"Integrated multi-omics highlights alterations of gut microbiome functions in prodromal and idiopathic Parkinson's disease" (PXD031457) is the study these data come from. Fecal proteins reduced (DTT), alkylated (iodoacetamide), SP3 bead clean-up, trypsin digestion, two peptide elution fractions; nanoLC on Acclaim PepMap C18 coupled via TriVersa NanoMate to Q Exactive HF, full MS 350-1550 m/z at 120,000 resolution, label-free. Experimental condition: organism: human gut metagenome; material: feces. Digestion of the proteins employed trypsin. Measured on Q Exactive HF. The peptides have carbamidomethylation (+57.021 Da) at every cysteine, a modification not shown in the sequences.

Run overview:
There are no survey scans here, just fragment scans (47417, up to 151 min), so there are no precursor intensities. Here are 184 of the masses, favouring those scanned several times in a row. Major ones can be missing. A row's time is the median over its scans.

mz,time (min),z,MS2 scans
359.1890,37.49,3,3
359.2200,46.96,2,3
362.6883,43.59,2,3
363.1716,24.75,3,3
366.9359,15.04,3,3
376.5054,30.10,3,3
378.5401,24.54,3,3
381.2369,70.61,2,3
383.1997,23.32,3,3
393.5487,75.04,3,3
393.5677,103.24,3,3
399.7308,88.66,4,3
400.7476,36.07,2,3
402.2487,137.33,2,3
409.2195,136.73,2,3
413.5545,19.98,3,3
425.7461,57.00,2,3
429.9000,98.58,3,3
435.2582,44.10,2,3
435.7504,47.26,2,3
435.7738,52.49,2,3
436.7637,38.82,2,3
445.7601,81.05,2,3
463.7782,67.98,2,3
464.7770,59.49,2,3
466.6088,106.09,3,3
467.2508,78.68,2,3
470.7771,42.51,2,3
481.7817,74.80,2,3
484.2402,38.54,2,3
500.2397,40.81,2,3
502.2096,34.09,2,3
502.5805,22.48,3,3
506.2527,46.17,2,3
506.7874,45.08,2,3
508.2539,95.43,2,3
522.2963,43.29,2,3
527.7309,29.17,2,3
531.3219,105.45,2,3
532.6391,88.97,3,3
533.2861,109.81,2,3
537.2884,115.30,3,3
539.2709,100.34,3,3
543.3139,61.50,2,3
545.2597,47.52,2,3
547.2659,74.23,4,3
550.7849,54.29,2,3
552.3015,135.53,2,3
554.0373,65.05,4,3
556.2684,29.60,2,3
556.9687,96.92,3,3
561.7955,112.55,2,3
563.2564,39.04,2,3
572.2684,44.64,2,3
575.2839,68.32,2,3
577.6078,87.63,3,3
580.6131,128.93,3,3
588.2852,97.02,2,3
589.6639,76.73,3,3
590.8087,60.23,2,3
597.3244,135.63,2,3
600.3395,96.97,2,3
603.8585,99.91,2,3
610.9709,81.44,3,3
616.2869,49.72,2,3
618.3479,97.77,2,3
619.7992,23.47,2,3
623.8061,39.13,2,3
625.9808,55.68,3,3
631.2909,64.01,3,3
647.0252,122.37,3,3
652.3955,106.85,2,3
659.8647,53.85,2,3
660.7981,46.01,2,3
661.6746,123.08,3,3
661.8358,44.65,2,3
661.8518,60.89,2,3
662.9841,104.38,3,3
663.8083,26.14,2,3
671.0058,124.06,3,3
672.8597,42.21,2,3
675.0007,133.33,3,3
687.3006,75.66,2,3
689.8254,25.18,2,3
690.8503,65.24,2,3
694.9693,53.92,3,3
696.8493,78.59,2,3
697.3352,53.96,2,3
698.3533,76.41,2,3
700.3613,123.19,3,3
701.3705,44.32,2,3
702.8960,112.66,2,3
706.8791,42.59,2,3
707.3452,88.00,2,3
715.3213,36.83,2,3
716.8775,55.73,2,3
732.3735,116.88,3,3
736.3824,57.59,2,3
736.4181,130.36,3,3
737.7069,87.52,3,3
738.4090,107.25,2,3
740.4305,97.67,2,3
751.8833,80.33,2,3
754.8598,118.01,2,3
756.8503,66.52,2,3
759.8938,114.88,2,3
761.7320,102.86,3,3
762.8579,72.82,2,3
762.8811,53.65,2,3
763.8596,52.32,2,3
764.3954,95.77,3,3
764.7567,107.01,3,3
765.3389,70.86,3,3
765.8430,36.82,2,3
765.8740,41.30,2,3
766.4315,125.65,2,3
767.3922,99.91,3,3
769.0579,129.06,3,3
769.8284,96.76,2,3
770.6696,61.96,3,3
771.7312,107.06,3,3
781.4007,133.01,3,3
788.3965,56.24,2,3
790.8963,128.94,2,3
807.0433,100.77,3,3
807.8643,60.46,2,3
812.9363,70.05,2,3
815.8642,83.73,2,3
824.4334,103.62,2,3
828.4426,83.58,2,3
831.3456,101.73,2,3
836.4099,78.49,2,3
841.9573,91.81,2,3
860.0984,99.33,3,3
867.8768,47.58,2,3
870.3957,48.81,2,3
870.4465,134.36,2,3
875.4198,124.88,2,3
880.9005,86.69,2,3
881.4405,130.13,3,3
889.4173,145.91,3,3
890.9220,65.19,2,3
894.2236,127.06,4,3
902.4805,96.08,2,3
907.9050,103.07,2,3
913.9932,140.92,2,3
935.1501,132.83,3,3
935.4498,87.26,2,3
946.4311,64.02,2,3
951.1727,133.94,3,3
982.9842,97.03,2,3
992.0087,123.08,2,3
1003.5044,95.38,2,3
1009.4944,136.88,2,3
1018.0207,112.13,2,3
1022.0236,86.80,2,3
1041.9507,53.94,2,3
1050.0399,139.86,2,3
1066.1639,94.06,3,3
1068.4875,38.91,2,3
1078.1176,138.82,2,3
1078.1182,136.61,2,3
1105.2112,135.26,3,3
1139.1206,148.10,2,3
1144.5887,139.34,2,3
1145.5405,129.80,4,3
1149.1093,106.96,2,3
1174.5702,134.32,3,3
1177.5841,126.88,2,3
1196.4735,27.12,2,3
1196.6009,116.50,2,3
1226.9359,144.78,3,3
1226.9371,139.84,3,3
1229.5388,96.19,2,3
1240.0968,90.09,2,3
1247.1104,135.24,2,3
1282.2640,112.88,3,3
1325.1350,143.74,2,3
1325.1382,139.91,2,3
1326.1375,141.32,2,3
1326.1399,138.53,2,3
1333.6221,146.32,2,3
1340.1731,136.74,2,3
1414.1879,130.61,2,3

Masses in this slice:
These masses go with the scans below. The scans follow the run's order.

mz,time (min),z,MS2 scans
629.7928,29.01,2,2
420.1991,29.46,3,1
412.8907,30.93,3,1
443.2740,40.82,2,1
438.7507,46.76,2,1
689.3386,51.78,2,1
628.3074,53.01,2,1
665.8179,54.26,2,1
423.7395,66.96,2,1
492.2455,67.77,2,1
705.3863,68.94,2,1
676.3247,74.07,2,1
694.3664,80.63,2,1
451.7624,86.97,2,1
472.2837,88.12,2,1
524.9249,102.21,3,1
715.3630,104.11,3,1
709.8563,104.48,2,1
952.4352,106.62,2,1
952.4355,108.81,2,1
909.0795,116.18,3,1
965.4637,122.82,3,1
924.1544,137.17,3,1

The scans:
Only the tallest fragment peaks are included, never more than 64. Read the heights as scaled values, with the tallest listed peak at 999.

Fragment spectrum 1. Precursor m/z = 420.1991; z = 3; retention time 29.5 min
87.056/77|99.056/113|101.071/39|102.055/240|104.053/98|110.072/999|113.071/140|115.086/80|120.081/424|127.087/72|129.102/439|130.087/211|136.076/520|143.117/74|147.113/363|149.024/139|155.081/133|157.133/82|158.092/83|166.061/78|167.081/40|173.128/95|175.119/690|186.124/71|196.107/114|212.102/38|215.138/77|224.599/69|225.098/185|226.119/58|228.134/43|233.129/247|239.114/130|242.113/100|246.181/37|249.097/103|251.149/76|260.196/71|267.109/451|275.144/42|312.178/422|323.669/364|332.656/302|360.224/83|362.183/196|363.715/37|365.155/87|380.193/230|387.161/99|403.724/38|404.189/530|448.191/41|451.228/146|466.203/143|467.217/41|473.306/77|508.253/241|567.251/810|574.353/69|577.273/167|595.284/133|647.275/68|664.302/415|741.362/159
Assigned peaks: 87.056 immonium N, 102.055 immonium E, 110.072 immonium H, 136.076 immonium Y, 158.092 y1-NH3, 175.119 y1, 226.119 b4(2+), 239.114 a2, 242.113 internal GSP, 249.097 b2-H2O, 267.109 b2, 332.656 y5(2+), 362.183 b3-H2O, 380.193 b3, 387.161 y3-NH3, 404.189 y3, 451.228 b4, 508.253 b5, 567.251 y4, 577.273 b6-H2O, 595.284 b6, 647.275 y5-NH3, 664.302 y5
Top hit: HELAGSPYNDR (0.99)

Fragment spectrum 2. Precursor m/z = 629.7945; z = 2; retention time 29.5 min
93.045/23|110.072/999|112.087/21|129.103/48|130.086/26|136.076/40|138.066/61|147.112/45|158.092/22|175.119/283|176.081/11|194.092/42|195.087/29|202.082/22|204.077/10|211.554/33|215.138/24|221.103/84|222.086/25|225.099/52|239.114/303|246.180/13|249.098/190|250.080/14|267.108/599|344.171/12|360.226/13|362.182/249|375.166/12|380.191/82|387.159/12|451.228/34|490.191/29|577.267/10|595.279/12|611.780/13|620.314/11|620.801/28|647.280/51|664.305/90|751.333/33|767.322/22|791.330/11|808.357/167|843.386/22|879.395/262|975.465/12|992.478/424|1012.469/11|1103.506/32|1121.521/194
The same neutral mass as scan 1, at another charge and at about the same time. The peaks in common include scan 1's b2, b3, b4, b6, y1 and y5.
Assigned peaks: 110.072 immonium H, 112.087 immonium R-NH3, 136.076 immonium Y, 158.092 y1-NH3, 175.119 y1, 239.114 a2, 249.098 b2-H2O, 267.108 b2, 362.182 b3-H2O, 375.166 internal PYN, 380.191 b3, 387.159 y3-NH3, 451.228 b4, 490.191 internal PYND, 577.267 b6-H2O, 595.279 b6, 647.280 y5-NH3, 664.305 y5, 751.333 y6, 791.330 y7-NH3, 808.357 y7, 879.395 y8, 992.478 y9, 1103.506 y10-H2O, 1121.521 y10
Top hit: HELAGSPYNDR (0.99)

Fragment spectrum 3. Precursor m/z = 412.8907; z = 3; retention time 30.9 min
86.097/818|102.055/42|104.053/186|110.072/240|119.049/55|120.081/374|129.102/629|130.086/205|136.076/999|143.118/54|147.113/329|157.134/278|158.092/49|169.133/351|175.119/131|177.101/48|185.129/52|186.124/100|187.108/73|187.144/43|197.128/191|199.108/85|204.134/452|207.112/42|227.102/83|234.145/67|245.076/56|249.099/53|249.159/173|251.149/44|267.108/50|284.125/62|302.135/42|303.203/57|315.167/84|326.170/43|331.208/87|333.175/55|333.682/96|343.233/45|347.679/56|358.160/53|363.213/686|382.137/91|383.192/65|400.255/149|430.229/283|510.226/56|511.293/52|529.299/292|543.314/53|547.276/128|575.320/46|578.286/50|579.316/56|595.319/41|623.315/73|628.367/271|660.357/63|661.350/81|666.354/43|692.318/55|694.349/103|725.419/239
Assigned peaks: 86.097 immonium L/I, 102.055 immonium E, 110.072 immonium H, 129.102 y1-H2O, 130.086 y1-NH3, 147.113 y1, 157.134 a2, 185.129 b2, 186.124 y2-H2O, 187.108 y2-NH3, 204.134 y2, 284.125 internal PEG, 315.167 y3-H2O, 333.175 y3, 347.679 b6(2+), 382.137 internal DEH, 430.229 y4, 543.314 y5, 666.354 a6, 694.349 b6
Top hit: ALKDEHLPEGK (0.99)

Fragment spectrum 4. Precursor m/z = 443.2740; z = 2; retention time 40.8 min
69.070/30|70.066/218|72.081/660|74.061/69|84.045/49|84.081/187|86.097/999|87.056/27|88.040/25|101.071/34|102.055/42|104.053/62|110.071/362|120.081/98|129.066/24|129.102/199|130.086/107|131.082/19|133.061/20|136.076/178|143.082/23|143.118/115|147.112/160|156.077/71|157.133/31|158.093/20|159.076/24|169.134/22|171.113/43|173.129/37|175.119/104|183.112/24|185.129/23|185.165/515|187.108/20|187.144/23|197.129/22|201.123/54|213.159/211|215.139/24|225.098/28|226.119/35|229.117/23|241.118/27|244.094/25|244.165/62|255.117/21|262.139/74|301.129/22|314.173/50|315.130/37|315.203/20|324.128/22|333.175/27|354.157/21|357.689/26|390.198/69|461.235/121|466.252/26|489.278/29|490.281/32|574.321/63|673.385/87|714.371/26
Assigned peaks: 72.081 immonium V, 84.081 immonium K-NH3, 86.097 immonium L/I, 88.040 immonium D, 101.071 internal AG-CO, 129.066 internal AG, 129.102 y1-H2O, 130.086 y1-NH3, 147.112 y1, 157.133 internal IA-CO, 185.129 internal IA, 185.165 a2, 213.159 b2, 244.094 internal GAD, 262.139 y2, 315.130 internal AGAD, 333.175 y3, 390.198 y4, 461.235 y5, 574.321 y6, 673.385 y7
Top hit: VIVIAGADK (0.98)

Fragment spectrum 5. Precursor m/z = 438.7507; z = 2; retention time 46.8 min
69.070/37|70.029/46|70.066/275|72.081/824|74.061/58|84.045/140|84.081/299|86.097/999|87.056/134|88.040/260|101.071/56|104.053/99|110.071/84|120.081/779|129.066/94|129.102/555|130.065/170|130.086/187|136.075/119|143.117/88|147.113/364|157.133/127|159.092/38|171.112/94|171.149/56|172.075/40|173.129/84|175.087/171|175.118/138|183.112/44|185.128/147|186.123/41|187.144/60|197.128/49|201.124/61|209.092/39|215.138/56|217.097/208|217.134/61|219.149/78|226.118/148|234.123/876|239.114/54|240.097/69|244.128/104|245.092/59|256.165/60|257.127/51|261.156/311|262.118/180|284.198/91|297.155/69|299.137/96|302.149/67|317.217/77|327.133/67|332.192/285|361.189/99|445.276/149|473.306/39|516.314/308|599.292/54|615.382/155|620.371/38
Assigned peaks: 72.081 immonium V, 84.081 immonium K-NH3, 86.097 immonium L/I, 87.056 a1, 120.081 immonium F, 129.102 y1-H2O, 130.086 y1-NH3, 143.117 internal VA-CO, 147.113 y1, 157.133 internal AL-CO, 171.112 internal VA, 185.128 internal AL, 234.123 a2, 244.128 y2-NH3, 245.092 b2-NH3, 256.165 internal ALA, 261.156 y2, 262.118 b2, 284.198 internal VAL, 332.192 y3, 361.189 b3, 445.276 y4, 516.314 y5, 615.382 y6
Top hit: NFVALANK (0.95)

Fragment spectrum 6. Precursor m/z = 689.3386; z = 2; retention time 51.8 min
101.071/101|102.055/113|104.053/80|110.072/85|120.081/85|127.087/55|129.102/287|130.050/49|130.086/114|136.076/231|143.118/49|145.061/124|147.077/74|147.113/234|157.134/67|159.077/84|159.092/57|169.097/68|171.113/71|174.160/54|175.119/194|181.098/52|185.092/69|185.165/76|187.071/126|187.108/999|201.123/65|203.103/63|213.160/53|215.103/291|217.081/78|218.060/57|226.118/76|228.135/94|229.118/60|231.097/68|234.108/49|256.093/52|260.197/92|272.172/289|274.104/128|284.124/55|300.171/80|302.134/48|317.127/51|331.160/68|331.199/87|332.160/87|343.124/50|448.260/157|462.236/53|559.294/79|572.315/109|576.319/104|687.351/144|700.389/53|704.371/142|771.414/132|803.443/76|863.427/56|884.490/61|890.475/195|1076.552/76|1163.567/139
Assigned peaks: 101.071 immonium Q, 102.055 immonium E, 104.053 immonium M, 129.102 y1-H2O, 130.086 y1-NH3, 145.061 internal SG, 147.113 y1, 159.077 internal GE-CO, 187.071 internal GE, 187.108 a2, 215.103 b2, 217.081 internal ES, 228.135 internal VQ, 256.093 internal SGE-H2O, 260.197 y2, 274.104 internal SGE, 284.124 b3-H2O, 302.134 b3, 317.127 internal QGM, 448.260 y4, 559.294 y5-NH3, 576.319 y5, 687.351 y6-NH3, 704.371 y6, 803.443 y7, 890.475 y8, 1076.552 y10, 1163.567 y11
Top hit: DVSGESVQQGMLK (0.99)

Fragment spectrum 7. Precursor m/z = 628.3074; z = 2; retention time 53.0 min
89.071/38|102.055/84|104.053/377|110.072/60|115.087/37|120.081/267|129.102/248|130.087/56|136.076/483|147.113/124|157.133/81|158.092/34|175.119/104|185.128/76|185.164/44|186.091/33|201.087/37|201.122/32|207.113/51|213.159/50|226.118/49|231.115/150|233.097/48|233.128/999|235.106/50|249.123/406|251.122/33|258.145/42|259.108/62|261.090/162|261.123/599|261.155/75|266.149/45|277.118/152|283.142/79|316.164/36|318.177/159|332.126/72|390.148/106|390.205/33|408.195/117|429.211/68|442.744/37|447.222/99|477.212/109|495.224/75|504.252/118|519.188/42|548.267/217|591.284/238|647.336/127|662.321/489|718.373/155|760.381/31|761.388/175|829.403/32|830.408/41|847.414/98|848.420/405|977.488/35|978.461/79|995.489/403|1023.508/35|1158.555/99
Assigned peaks: 120.081 immonium F, 136.076 immonium Y, 158.092 y1-NH3, 175.119 y1, 207.113 internal FS-CO, 233.128 a2, 235.106 internal FS, 258.145 internal SVA, 261.123 b2, 316.164 y3-NH3, 408.195 b3, 477.212 b4-H2O, 495.224 b4, 504.252 y6, 591.284 y7, 662.321 y8, 761.388 y9, 830.408 y10-H2O, 848.420 y10, 977.488 y11-H2O, 978.461 y11-NH3, 995.489 y11, 1158.555 y12
Top hit: PYFSVASGGGTGR (0.99)

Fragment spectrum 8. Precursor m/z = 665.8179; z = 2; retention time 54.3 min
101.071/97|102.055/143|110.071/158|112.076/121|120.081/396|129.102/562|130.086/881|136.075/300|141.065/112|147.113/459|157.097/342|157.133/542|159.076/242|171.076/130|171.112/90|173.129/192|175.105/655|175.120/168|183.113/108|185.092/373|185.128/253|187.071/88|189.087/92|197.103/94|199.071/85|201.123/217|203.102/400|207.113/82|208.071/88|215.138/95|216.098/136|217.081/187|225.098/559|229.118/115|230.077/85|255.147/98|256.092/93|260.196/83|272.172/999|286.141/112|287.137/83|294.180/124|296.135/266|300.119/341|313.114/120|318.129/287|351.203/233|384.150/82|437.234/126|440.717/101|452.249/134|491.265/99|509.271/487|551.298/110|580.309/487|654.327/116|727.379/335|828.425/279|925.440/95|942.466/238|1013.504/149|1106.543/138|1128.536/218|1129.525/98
Assigned peaks: 102.055 immonium E, 110.071 immonium H, 129.102 y1-H2O, 130.086 y1-NH3, 147.113 y1, 197.103 a2, 225.098 b2, 260.196 y2, 296.135 b3, 1106.543 y10
Top hit: SHAVESMEEALK (0.90)

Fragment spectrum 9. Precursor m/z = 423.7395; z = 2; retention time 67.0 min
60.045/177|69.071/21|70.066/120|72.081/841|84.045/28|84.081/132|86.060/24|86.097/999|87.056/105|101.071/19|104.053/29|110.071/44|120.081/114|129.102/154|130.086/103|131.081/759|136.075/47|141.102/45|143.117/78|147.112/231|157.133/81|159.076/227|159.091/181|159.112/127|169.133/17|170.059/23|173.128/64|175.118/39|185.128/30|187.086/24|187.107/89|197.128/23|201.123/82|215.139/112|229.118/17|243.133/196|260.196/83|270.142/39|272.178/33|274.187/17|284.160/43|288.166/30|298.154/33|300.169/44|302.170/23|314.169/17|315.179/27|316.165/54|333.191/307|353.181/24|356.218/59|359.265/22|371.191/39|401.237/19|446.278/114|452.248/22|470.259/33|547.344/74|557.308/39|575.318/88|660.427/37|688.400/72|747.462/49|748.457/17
Assigned peaks: 60.045 a1, 84.045 immonium E-H2O, 84.081 immonium K-NH3, 86.097 immonium L/I, 129.102 y1-H2O, 130.086 y1-NH3, 131.081 a2, 147.112 y1, 157.133 internal AL-CO, 159.076 b2, 159.091 immonium W, 185.128 internal AL, 215.139 internal LE-CO, 243.133 internal LE, 300.169 internal IW, 314.169 internal ALE, 315.179 y2-H2O, 316.165 y2-NH3, 333.191 y2, 356.218 internal LEI, 446.278 y3, 557.308 y4-H2O, 575.318 y4, 688.400 y5
Top hit: SALEIWK (0.85)

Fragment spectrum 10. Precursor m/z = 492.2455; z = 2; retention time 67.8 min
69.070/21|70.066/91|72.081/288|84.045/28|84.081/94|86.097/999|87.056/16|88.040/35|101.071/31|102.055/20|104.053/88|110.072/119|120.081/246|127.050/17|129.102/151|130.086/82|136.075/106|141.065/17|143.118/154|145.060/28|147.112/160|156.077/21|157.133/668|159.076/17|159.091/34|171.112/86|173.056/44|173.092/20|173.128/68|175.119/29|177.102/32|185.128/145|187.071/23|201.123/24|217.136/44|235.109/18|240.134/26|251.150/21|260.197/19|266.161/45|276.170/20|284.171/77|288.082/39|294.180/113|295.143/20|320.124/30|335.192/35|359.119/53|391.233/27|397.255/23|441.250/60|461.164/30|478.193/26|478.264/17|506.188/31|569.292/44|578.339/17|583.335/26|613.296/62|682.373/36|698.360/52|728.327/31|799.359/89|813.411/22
Assigned peaks: 84.081 immonium K-NH3, 86.097 immonium L/I, 88.040 immonium D, 120.081 immonium F, 129.102 y1-H2O, 130.086 y1-NH3, 145.060 internal DG-CO, 147.112 y1, 157.133 a2, 159.076 internal AD-CO, 173.056 internal DG, 185.128 b2, 187.071 internal AD, 276.170 y2-H2O, 288.082 internal DGD, 294.180 y2, 295.143 internal FF, 320.124 internal GDF, 359.119 internal ADGD, 441.250 y3, 613.296 y5, 728.327 y6, 799.359 y7
Top hit: AIADGDFFK (0.99)

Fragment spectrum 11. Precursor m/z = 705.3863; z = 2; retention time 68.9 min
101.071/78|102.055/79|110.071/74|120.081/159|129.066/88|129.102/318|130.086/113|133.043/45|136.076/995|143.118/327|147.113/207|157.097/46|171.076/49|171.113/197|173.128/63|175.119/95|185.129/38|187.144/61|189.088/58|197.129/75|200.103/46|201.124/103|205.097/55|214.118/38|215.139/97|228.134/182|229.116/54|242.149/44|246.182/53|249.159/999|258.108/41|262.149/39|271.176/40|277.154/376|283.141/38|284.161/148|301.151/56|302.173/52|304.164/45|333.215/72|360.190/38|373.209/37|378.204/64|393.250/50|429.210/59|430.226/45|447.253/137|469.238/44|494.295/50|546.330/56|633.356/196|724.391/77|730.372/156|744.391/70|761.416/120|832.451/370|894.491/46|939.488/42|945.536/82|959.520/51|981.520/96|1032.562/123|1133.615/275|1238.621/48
Assigned peaks: 101.071 immonium Q, 129.102 y1-H2O, 130.086 y1-NH3, 136.076 immonium Y, 147.113 y1, 171.076 internal TS-H2O, 173.128 internal SL-CO, 185.129 internal LA, 187.144 internal IT-CO, 189.088 internal TS, 197.129 internal IT-H2O, 200.103 internal AQ, 201.124 internal SL, 214.118 internal VN, 215.139 internal IT, 246.182 y2, 249.159 a2, 277.154 b2, 283.141 internal SVN-H2O, 284.161 internal ITS-H2O, 301.151 internal SVN, 302.173 internal ITS, 333.215 y3, 360.190 b3-H2O, 373.209 internal TSLA, 378.204 b3, 429.210 internal QSVN, 430.226 y4-NH3, 447.253 y4, 546.330 y5, 633.356 y6, 744.391 y7-NH3, 761.416 y7, 832.451 y8, 945.536 y9, 1032.562 y10, 1133.615 y11
Top hit: YITSLAQSVNSVK (0.99)

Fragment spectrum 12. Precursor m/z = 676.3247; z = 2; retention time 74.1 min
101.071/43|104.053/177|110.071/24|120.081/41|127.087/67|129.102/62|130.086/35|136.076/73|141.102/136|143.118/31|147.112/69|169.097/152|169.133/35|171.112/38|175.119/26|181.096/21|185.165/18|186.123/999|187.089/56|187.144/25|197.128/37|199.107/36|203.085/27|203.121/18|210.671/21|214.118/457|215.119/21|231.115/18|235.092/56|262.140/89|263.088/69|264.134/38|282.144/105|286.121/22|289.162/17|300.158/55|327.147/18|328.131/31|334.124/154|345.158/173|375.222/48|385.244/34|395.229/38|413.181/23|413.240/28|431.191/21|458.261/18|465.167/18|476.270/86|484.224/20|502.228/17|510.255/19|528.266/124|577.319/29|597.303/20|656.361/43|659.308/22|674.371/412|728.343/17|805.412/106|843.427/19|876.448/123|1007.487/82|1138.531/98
Assigned peaks: 104.053 immonium M, 129.102 y1-H2O, 130.086 y1-NH3, 147.112 y1, 171.112 internal PT-CO, 181.096 internal PT-H2O, 186.123 a2, 199.107 internal PT, 203.085 internal MA, 203.121 internal VM-CO, 214.118 b2, 215.119 b2+i, 231.115 internal VM, 235.092 internal MM-CO, 262.140 y2, 263.088 internal MM, 327.147 b3-H2O, 328.131 b3-NH3, 334.124 internal MMA, 345.158 b3, 375.222 y3, 413.240 internal PTTI, 458.261 y4-H2O, 465.167 internal MMAM, 476.270 y4, 528.266 internal PTTID, 577.319 y5, 656.361 y6-H2O, 674.371 y6, 805.412 y7, 876.448 y8, 1007.487 y9, 1138.531 y10
Top hit: NVMMAMPTTIDK (0.99)

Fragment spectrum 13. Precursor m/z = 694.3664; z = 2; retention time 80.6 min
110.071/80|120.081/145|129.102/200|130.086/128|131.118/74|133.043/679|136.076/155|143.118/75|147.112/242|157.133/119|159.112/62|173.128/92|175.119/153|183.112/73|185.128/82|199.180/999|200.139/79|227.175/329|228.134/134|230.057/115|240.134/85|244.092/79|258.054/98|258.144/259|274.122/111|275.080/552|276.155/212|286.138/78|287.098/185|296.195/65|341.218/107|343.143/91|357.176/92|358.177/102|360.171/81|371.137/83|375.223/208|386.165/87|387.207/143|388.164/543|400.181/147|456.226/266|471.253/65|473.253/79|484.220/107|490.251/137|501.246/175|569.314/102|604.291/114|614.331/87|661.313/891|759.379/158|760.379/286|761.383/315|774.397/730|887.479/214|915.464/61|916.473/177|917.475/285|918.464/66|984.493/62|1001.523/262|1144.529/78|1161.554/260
Assigned peaks: 129.102 y1-H2O, 130.086 y1-NH3, 133.043 immonium C(cam), 147.112 y1, 199.180 a2, 200.139 internal NL-CO, 227.175 b2, 228.134 internal NL, 258.144 y2-H2O, 274.122 internal LC, 275.080 internal CN, 276.155 y2, 287.098 internal GND, 341.218 internal NLL, 375.223 y3, 386.165 internal GNDV, 387.207 b3, 388.164 internal LCN, 400.181 internal LGND, 473.253 a4, 484.220 b4-NH3, 490.251 y4, 501.246 b4, 604.291 y5, 614.331 b5, 661.313 y6, 774.397 y7, 887.479 y8, 984.493 y9-NH3, 1001.523 y9, 1144.529 y10-NH3, 1161.554 y10
Top hit: LLCNLLGNDVEK (0.99)

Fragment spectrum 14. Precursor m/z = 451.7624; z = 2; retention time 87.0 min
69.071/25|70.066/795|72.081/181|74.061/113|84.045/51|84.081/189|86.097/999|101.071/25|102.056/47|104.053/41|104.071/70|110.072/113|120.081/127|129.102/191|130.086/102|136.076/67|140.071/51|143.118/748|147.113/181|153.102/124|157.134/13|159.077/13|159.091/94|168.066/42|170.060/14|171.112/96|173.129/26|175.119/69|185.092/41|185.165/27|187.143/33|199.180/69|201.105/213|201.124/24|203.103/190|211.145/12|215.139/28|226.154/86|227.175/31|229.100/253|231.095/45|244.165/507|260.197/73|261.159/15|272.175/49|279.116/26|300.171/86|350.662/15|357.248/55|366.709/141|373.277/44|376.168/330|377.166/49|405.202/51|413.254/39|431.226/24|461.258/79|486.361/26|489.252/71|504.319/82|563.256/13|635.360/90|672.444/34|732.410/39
Assigned peaks: 70.066 immonium P, 84.081 immonium K-NH3, 86.097 immonium L/I, 104.053 immonium M, 120.081 immonium F, 129.102 y1-H2O, 130.086 y1-NH3, 143.118 a2, 147.113 y1, 153.102 b2-H2O, 171.112 b2, 201.105 internal PM-CO, 211.145 internal LP, 226.154 y2-H2O, 229.100 internal PM, 244.165 y2, 261.159 internal FL, 279.116 internal MF, 357.248 y3, 366.709 y6(2+), 376.168 internal PMF, 489.252 internal LPMF, 504.319 y4, 635.360 y5, 732.410 y6
Top hit: GLPMFLPK (0.99)

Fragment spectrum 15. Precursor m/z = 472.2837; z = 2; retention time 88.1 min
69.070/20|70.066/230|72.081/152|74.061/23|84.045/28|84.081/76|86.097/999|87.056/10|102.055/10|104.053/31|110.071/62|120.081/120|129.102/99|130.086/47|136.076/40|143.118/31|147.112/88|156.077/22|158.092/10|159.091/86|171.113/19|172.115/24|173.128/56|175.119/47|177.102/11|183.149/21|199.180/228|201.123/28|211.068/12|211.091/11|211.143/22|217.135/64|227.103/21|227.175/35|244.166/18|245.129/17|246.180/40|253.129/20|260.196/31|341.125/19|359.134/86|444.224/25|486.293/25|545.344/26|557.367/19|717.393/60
Assigned peaks: 72.081 immonium V, 84.081 immonium K-NH3, 86.097 immonium L/I, 129.102 y1-H2O, 130.086 y1-NH3, 143.118 internal IG-CO, 147.112 y1, 159.091 immonium W, 171.113 internal IG, 199.180 a2, 227.175 b2, 246.180 y2, 359.134 internal GDW, 545.344 y4, 717.393 y6
Top hit: LIGDWLVK (0.50)

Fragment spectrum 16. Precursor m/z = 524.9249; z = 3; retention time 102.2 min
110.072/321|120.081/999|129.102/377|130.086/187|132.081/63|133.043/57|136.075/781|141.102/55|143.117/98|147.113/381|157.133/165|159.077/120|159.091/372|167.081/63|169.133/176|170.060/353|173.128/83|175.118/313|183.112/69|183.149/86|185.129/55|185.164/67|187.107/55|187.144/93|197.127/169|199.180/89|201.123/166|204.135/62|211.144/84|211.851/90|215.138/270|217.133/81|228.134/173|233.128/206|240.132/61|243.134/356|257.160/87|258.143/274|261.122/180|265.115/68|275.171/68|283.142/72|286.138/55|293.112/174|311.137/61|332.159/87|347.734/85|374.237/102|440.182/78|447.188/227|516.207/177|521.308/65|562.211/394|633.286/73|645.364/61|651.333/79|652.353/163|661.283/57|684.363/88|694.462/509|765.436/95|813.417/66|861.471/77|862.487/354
Assigned peaks: 120.081 immonium F, 129.102 y1-H2O, 130.086 y1-NH3, 136.075 immonium Y, 147.113 y1, 233.128 a2, 257.160 y2-H2O, 258.143 y2-NH3, 261.122 b2, 275.171 y2, 332.159 b3, 374.237 y3, 440.182 internal EYF, 447.188 b4, 521.308 y4, 562.211 b5, 633.286 a6, 661.283 b6, 684.363 y5, 813.417 y6
Top hit: PYADDVVEYFVQK (0.99)

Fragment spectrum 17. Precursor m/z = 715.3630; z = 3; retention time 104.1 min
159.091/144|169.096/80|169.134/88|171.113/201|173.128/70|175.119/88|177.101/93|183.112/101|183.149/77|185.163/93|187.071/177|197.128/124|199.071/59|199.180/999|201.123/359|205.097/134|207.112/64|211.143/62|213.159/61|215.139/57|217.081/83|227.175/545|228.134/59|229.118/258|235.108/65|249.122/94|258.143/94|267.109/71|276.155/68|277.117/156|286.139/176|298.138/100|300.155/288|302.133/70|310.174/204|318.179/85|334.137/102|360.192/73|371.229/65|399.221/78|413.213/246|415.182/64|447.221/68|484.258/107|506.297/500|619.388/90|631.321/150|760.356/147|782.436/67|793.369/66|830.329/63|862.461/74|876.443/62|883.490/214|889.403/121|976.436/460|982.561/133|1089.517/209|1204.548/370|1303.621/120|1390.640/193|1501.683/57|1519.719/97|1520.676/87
Assigned peaks: 171.113 internal IG, 173.128 internal IS-CO, 183.112 internal IS-H2O, 187.071 internal GE, 199.071 internal ES-H2O, 199.180 a2, 201.123 internal IS, 207.112 y3(2+), 217.081 internal ES, 227.175 b2, 229.118 internal EV, 249.122 internal EF-CO, 258.143 y2-H2O, 267.109 internal HE, 276.155 y2, 277.117 internal EF, 286.139 internal GEV, 300.155 internal IGE, 302.133 internal SVD, 399.221 internal IGEV, 413.213 y3, 415.182 internal GEVE, 484.258 y4, 631.321 y5, 760.356 y6, 889.403 y7, 976.436 y8, 1089.517 y9, 1204.548 y10, 1303.621 y11, 1390.640 y12, 1501.683 y13-H2O
Top hit: ILIGEVESVDISEEFAHEK (0.99)

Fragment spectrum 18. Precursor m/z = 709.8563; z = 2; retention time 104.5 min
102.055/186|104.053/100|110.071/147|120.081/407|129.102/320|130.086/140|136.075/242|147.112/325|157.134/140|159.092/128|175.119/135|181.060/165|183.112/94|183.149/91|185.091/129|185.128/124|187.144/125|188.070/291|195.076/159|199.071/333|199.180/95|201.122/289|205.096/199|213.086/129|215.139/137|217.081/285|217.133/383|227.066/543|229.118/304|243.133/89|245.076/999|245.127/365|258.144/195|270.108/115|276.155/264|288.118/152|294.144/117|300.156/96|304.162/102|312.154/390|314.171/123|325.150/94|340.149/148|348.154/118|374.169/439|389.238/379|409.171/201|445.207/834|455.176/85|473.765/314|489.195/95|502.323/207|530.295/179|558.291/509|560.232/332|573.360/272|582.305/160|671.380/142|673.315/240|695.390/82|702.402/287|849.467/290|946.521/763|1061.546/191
Assigned peaks: 102.055 a1, 120.081 immonium F, 129.102 y1-H2O, 130.086 y1-NH3, 147.112 y1, 157.134 internal AI-CO, 185.091 internal DP-CO, 185.128 internal AI, 201.122 internal DI-CO, 213.086 internal DP, 215.139 internal IE-CO, 217.081 a2, 217.133 internal PF-CO, 227.066 b2-H2O, 229.118 internal DI, 243.133 internal IE, 245.076 b2, 245.127 internal PF, 258.144 y2-H2O, 276.155 y2, 314.171 internal EAI, 340.149 b3-H2O, 348.154 internal FEA, 374.169 internal PFE, 389.238 y3, 445.207 internal PFEA, 455.176 b4-H2O, 473.765 y8(2+), 489.195 internal DPFE, 502.323 y4, 558.291 internal PFEAI, 573.360 y5, 702.402 y6, 849.467 y7, 946.521 y8, 1061.546 y9
Top hit: EDIDPFEAIIEK (0.99)

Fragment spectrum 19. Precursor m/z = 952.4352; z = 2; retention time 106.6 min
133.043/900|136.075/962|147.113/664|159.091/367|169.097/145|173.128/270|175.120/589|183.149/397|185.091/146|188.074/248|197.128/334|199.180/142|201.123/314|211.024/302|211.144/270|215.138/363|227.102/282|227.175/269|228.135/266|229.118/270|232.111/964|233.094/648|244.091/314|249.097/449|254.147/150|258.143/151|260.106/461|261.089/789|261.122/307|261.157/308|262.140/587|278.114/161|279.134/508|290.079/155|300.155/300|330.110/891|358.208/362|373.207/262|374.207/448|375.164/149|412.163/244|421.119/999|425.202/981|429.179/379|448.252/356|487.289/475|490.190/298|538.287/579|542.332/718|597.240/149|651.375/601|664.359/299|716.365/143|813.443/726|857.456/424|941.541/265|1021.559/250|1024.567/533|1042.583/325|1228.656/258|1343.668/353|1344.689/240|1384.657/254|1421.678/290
Assigned peaks: 133.043 immonium C(cam), 136.075 immonium Y, 147.113 y1, 233.094 a2, 261.089 b2, 262.140 y2, 374.207 internal PYI, 375.164 internal NPY, 421.119 b3, 425.202 y3, 487.289 internal PYIL, 490.190 internal DNPY, 538.287 y4, 651.375 y5, 1024.567 y8
Top hit: MECVMDNPYILLYDK (0.99)

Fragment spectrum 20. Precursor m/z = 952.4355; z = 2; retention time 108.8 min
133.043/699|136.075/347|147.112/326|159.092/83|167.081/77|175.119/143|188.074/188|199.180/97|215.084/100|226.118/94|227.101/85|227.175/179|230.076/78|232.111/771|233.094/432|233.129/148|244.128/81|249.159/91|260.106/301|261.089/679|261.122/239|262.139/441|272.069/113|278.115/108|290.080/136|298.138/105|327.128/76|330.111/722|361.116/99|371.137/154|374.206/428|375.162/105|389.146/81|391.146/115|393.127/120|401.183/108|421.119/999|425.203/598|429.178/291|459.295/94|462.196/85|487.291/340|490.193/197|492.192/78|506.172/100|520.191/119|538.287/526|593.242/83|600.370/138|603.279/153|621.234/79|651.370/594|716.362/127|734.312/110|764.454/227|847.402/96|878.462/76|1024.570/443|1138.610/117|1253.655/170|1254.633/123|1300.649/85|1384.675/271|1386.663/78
The same precursor as scan 19, but 2 min later. The peaks in common include that scan's b2, b3, y1, y2, y3, y4, y5 and y8.
Assigned peaks: 133.043 immonium C(cam), 136.075 immonium Y, 147.112 y1, 199.180 internal IL-CO, 227.175 internal IL, 230.076 internal DN, 232.111 internal CV-CO, 233.094 a2, 233.129 internal PY-CO, 244.128 y2-H2O, 260.106 internal CV, 261.089 b2, 261.122 internal PY, 262.139 y2, 272.069 internal EC-H2O, 290.080 internal EC, 327.128 internal DNP, 361.116 internal MDN, 371.137 internal ECV-H2O, 374.206 internal PYI, 375.162 internal NPY, 389.146 internal ECV, 391.146 internal CVM, 393.127 a3, 421.119 b3, 425.203 y3, 487.291 internal PYIL, 490.193 internal DNPY, 492.192 a4, 506.172 internal CVMD, 520.191 b4, 538.287 y4, 600.370 internal PYILL, 651.370 y5, 764.454 y6, 1024.570 y8, 1138.610 y9, 1384.675 y11
Top hit: MECVMDNPYILLYDK (0.99)

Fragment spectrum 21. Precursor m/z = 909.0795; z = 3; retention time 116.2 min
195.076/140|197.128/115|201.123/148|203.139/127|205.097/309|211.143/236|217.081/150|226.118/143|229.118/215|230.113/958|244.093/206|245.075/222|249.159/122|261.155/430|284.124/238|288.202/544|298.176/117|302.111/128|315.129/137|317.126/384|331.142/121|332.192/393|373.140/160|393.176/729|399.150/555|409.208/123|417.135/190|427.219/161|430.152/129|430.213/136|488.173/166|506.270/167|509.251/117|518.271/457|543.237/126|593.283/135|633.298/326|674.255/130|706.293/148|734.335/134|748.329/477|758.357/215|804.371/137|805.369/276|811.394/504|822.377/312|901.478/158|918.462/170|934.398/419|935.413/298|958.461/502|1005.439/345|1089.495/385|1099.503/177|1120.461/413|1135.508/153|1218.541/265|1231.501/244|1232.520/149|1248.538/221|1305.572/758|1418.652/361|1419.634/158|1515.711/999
Assigned peaks: 230.113 b2, 261.155 y2, 315.129 internal EQG, 317.126 internal CGV, 331.142 internal ICG, 332.192 y3, 393.176 b3, 430.152 internal DEQG, 430.213 internal ICGV, 488.173 internal DAWD, 518.271 y4, 633.298 y5, 706.293 b6-NH3, 748.329 y6, 804.371 b7-H2O, 822.377 b7, 934.398 y7, 1005.439 y8, 1120.461 y9, 1231.501 y10-NH3, 1248.538 y10
Top hit: TQYICGVIDEQGLQDAWDDWANK (0.99)

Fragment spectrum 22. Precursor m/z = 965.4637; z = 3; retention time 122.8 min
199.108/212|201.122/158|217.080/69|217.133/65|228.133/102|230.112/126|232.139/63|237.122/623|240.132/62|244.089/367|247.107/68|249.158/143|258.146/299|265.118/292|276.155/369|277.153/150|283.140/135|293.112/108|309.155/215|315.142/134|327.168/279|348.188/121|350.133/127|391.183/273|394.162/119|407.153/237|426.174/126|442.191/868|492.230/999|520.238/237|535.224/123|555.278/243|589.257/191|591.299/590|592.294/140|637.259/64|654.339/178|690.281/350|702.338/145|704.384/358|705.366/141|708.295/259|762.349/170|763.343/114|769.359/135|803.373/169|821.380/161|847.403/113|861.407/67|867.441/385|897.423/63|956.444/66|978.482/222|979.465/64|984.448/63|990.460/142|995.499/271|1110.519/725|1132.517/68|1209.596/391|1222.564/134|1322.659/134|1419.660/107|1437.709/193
Assigned peaks: 199.108 internal PT, 201.122 internal VT, 217.080 internal TD, 230.112 internal TQ, 237.122 a2, 247.107 b2-H2O, 249.158 internal IY-CO, 258.146 y2-H2O, 265.118 b2, 276.155 y2, 277.153 internal IY, 293.112 internal YE, 309.155 internal PTQ-H2O, 315.142 internal GWA, 327.168 internal PTQ, 350.133 internal YEG, 391.183 y3, 394.162 b3, 407.153 internal DQY, 442.191 internal PTQD, 492.230 y4, 520.238 internal DQYL, 555.278 internal PTQDL, 591.299 y5, 637.259 b5, 690.281 b6-H2O, 704.384 y6, 708.295 b6, 803.373 b7-H2O, 821.380 b7, 867.441 y7, 956.444 a8, 978.482 y8-NH3, 984.448 b8, 995.499 y8, 1110.519 y9, 1209.596 y10, 1322.659 y11, 1437.709 y12
Top hit: TYEGWAIYFPTQDLVDQYLVTDEK (0.99)

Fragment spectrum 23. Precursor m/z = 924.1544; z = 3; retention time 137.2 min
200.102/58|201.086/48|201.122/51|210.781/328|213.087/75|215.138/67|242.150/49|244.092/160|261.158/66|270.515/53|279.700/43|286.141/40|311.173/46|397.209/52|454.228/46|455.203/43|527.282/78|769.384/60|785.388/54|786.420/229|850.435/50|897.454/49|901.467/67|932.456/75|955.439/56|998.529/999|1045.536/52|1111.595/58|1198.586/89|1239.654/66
Assigned peaks: 200.102 internal AQ, 201.086 internal AE, 213.087 internal PD, 242.150 internal QI, 244.092 internal DQ, 261.158 internal IF, 454.228 internal QIPD, 527.282 b5, 850.435 y14(2+), 897.454 b8, 901.467 y7, 998.529 b9, 1111.595 y9, 1198.586 b11, 1239.654 y10
Top hit: ALDQVLEQTAEIFAQIPDELLQQR as its M+2 isotope (0.90)

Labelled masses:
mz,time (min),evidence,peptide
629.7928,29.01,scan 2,HELAGSPYNDR
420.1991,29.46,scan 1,HELAGSPYNDR
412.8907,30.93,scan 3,ALKDEHLPEGK
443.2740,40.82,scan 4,VIVIAGADK
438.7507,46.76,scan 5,NFVALANK
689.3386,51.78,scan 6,DVSGESVQQGMLK
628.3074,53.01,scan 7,PYFSVASGGGTGR
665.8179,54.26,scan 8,SHAVESMEEALK
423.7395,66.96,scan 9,SALEIWK
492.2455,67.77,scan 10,AIADGDFFK
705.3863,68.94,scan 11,YITSLAQSVNSVK
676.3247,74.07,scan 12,NVMMAMPTTIDK
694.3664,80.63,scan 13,LLCNLLGNDVEK
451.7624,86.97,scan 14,GLPMFLPK
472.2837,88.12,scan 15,LIGDWLVK (uncertain)
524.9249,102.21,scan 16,PYADDVVEYFVQK
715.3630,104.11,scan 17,ILIGEVESVDISEEFAHEK
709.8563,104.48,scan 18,EDIDPFEAIIEK
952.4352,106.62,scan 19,MECVMDNPYILLYDK
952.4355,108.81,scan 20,MECVMDNPYILLYDK
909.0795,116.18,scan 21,TQYICGVIDEQGLQDAWDDWANK
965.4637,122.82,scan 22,TYEGWAIYFPTQDLVDQYLVTDEK
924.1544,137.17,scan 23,ALDQVLEQTAEIFAQIPDELLQQR as its M+2 isotope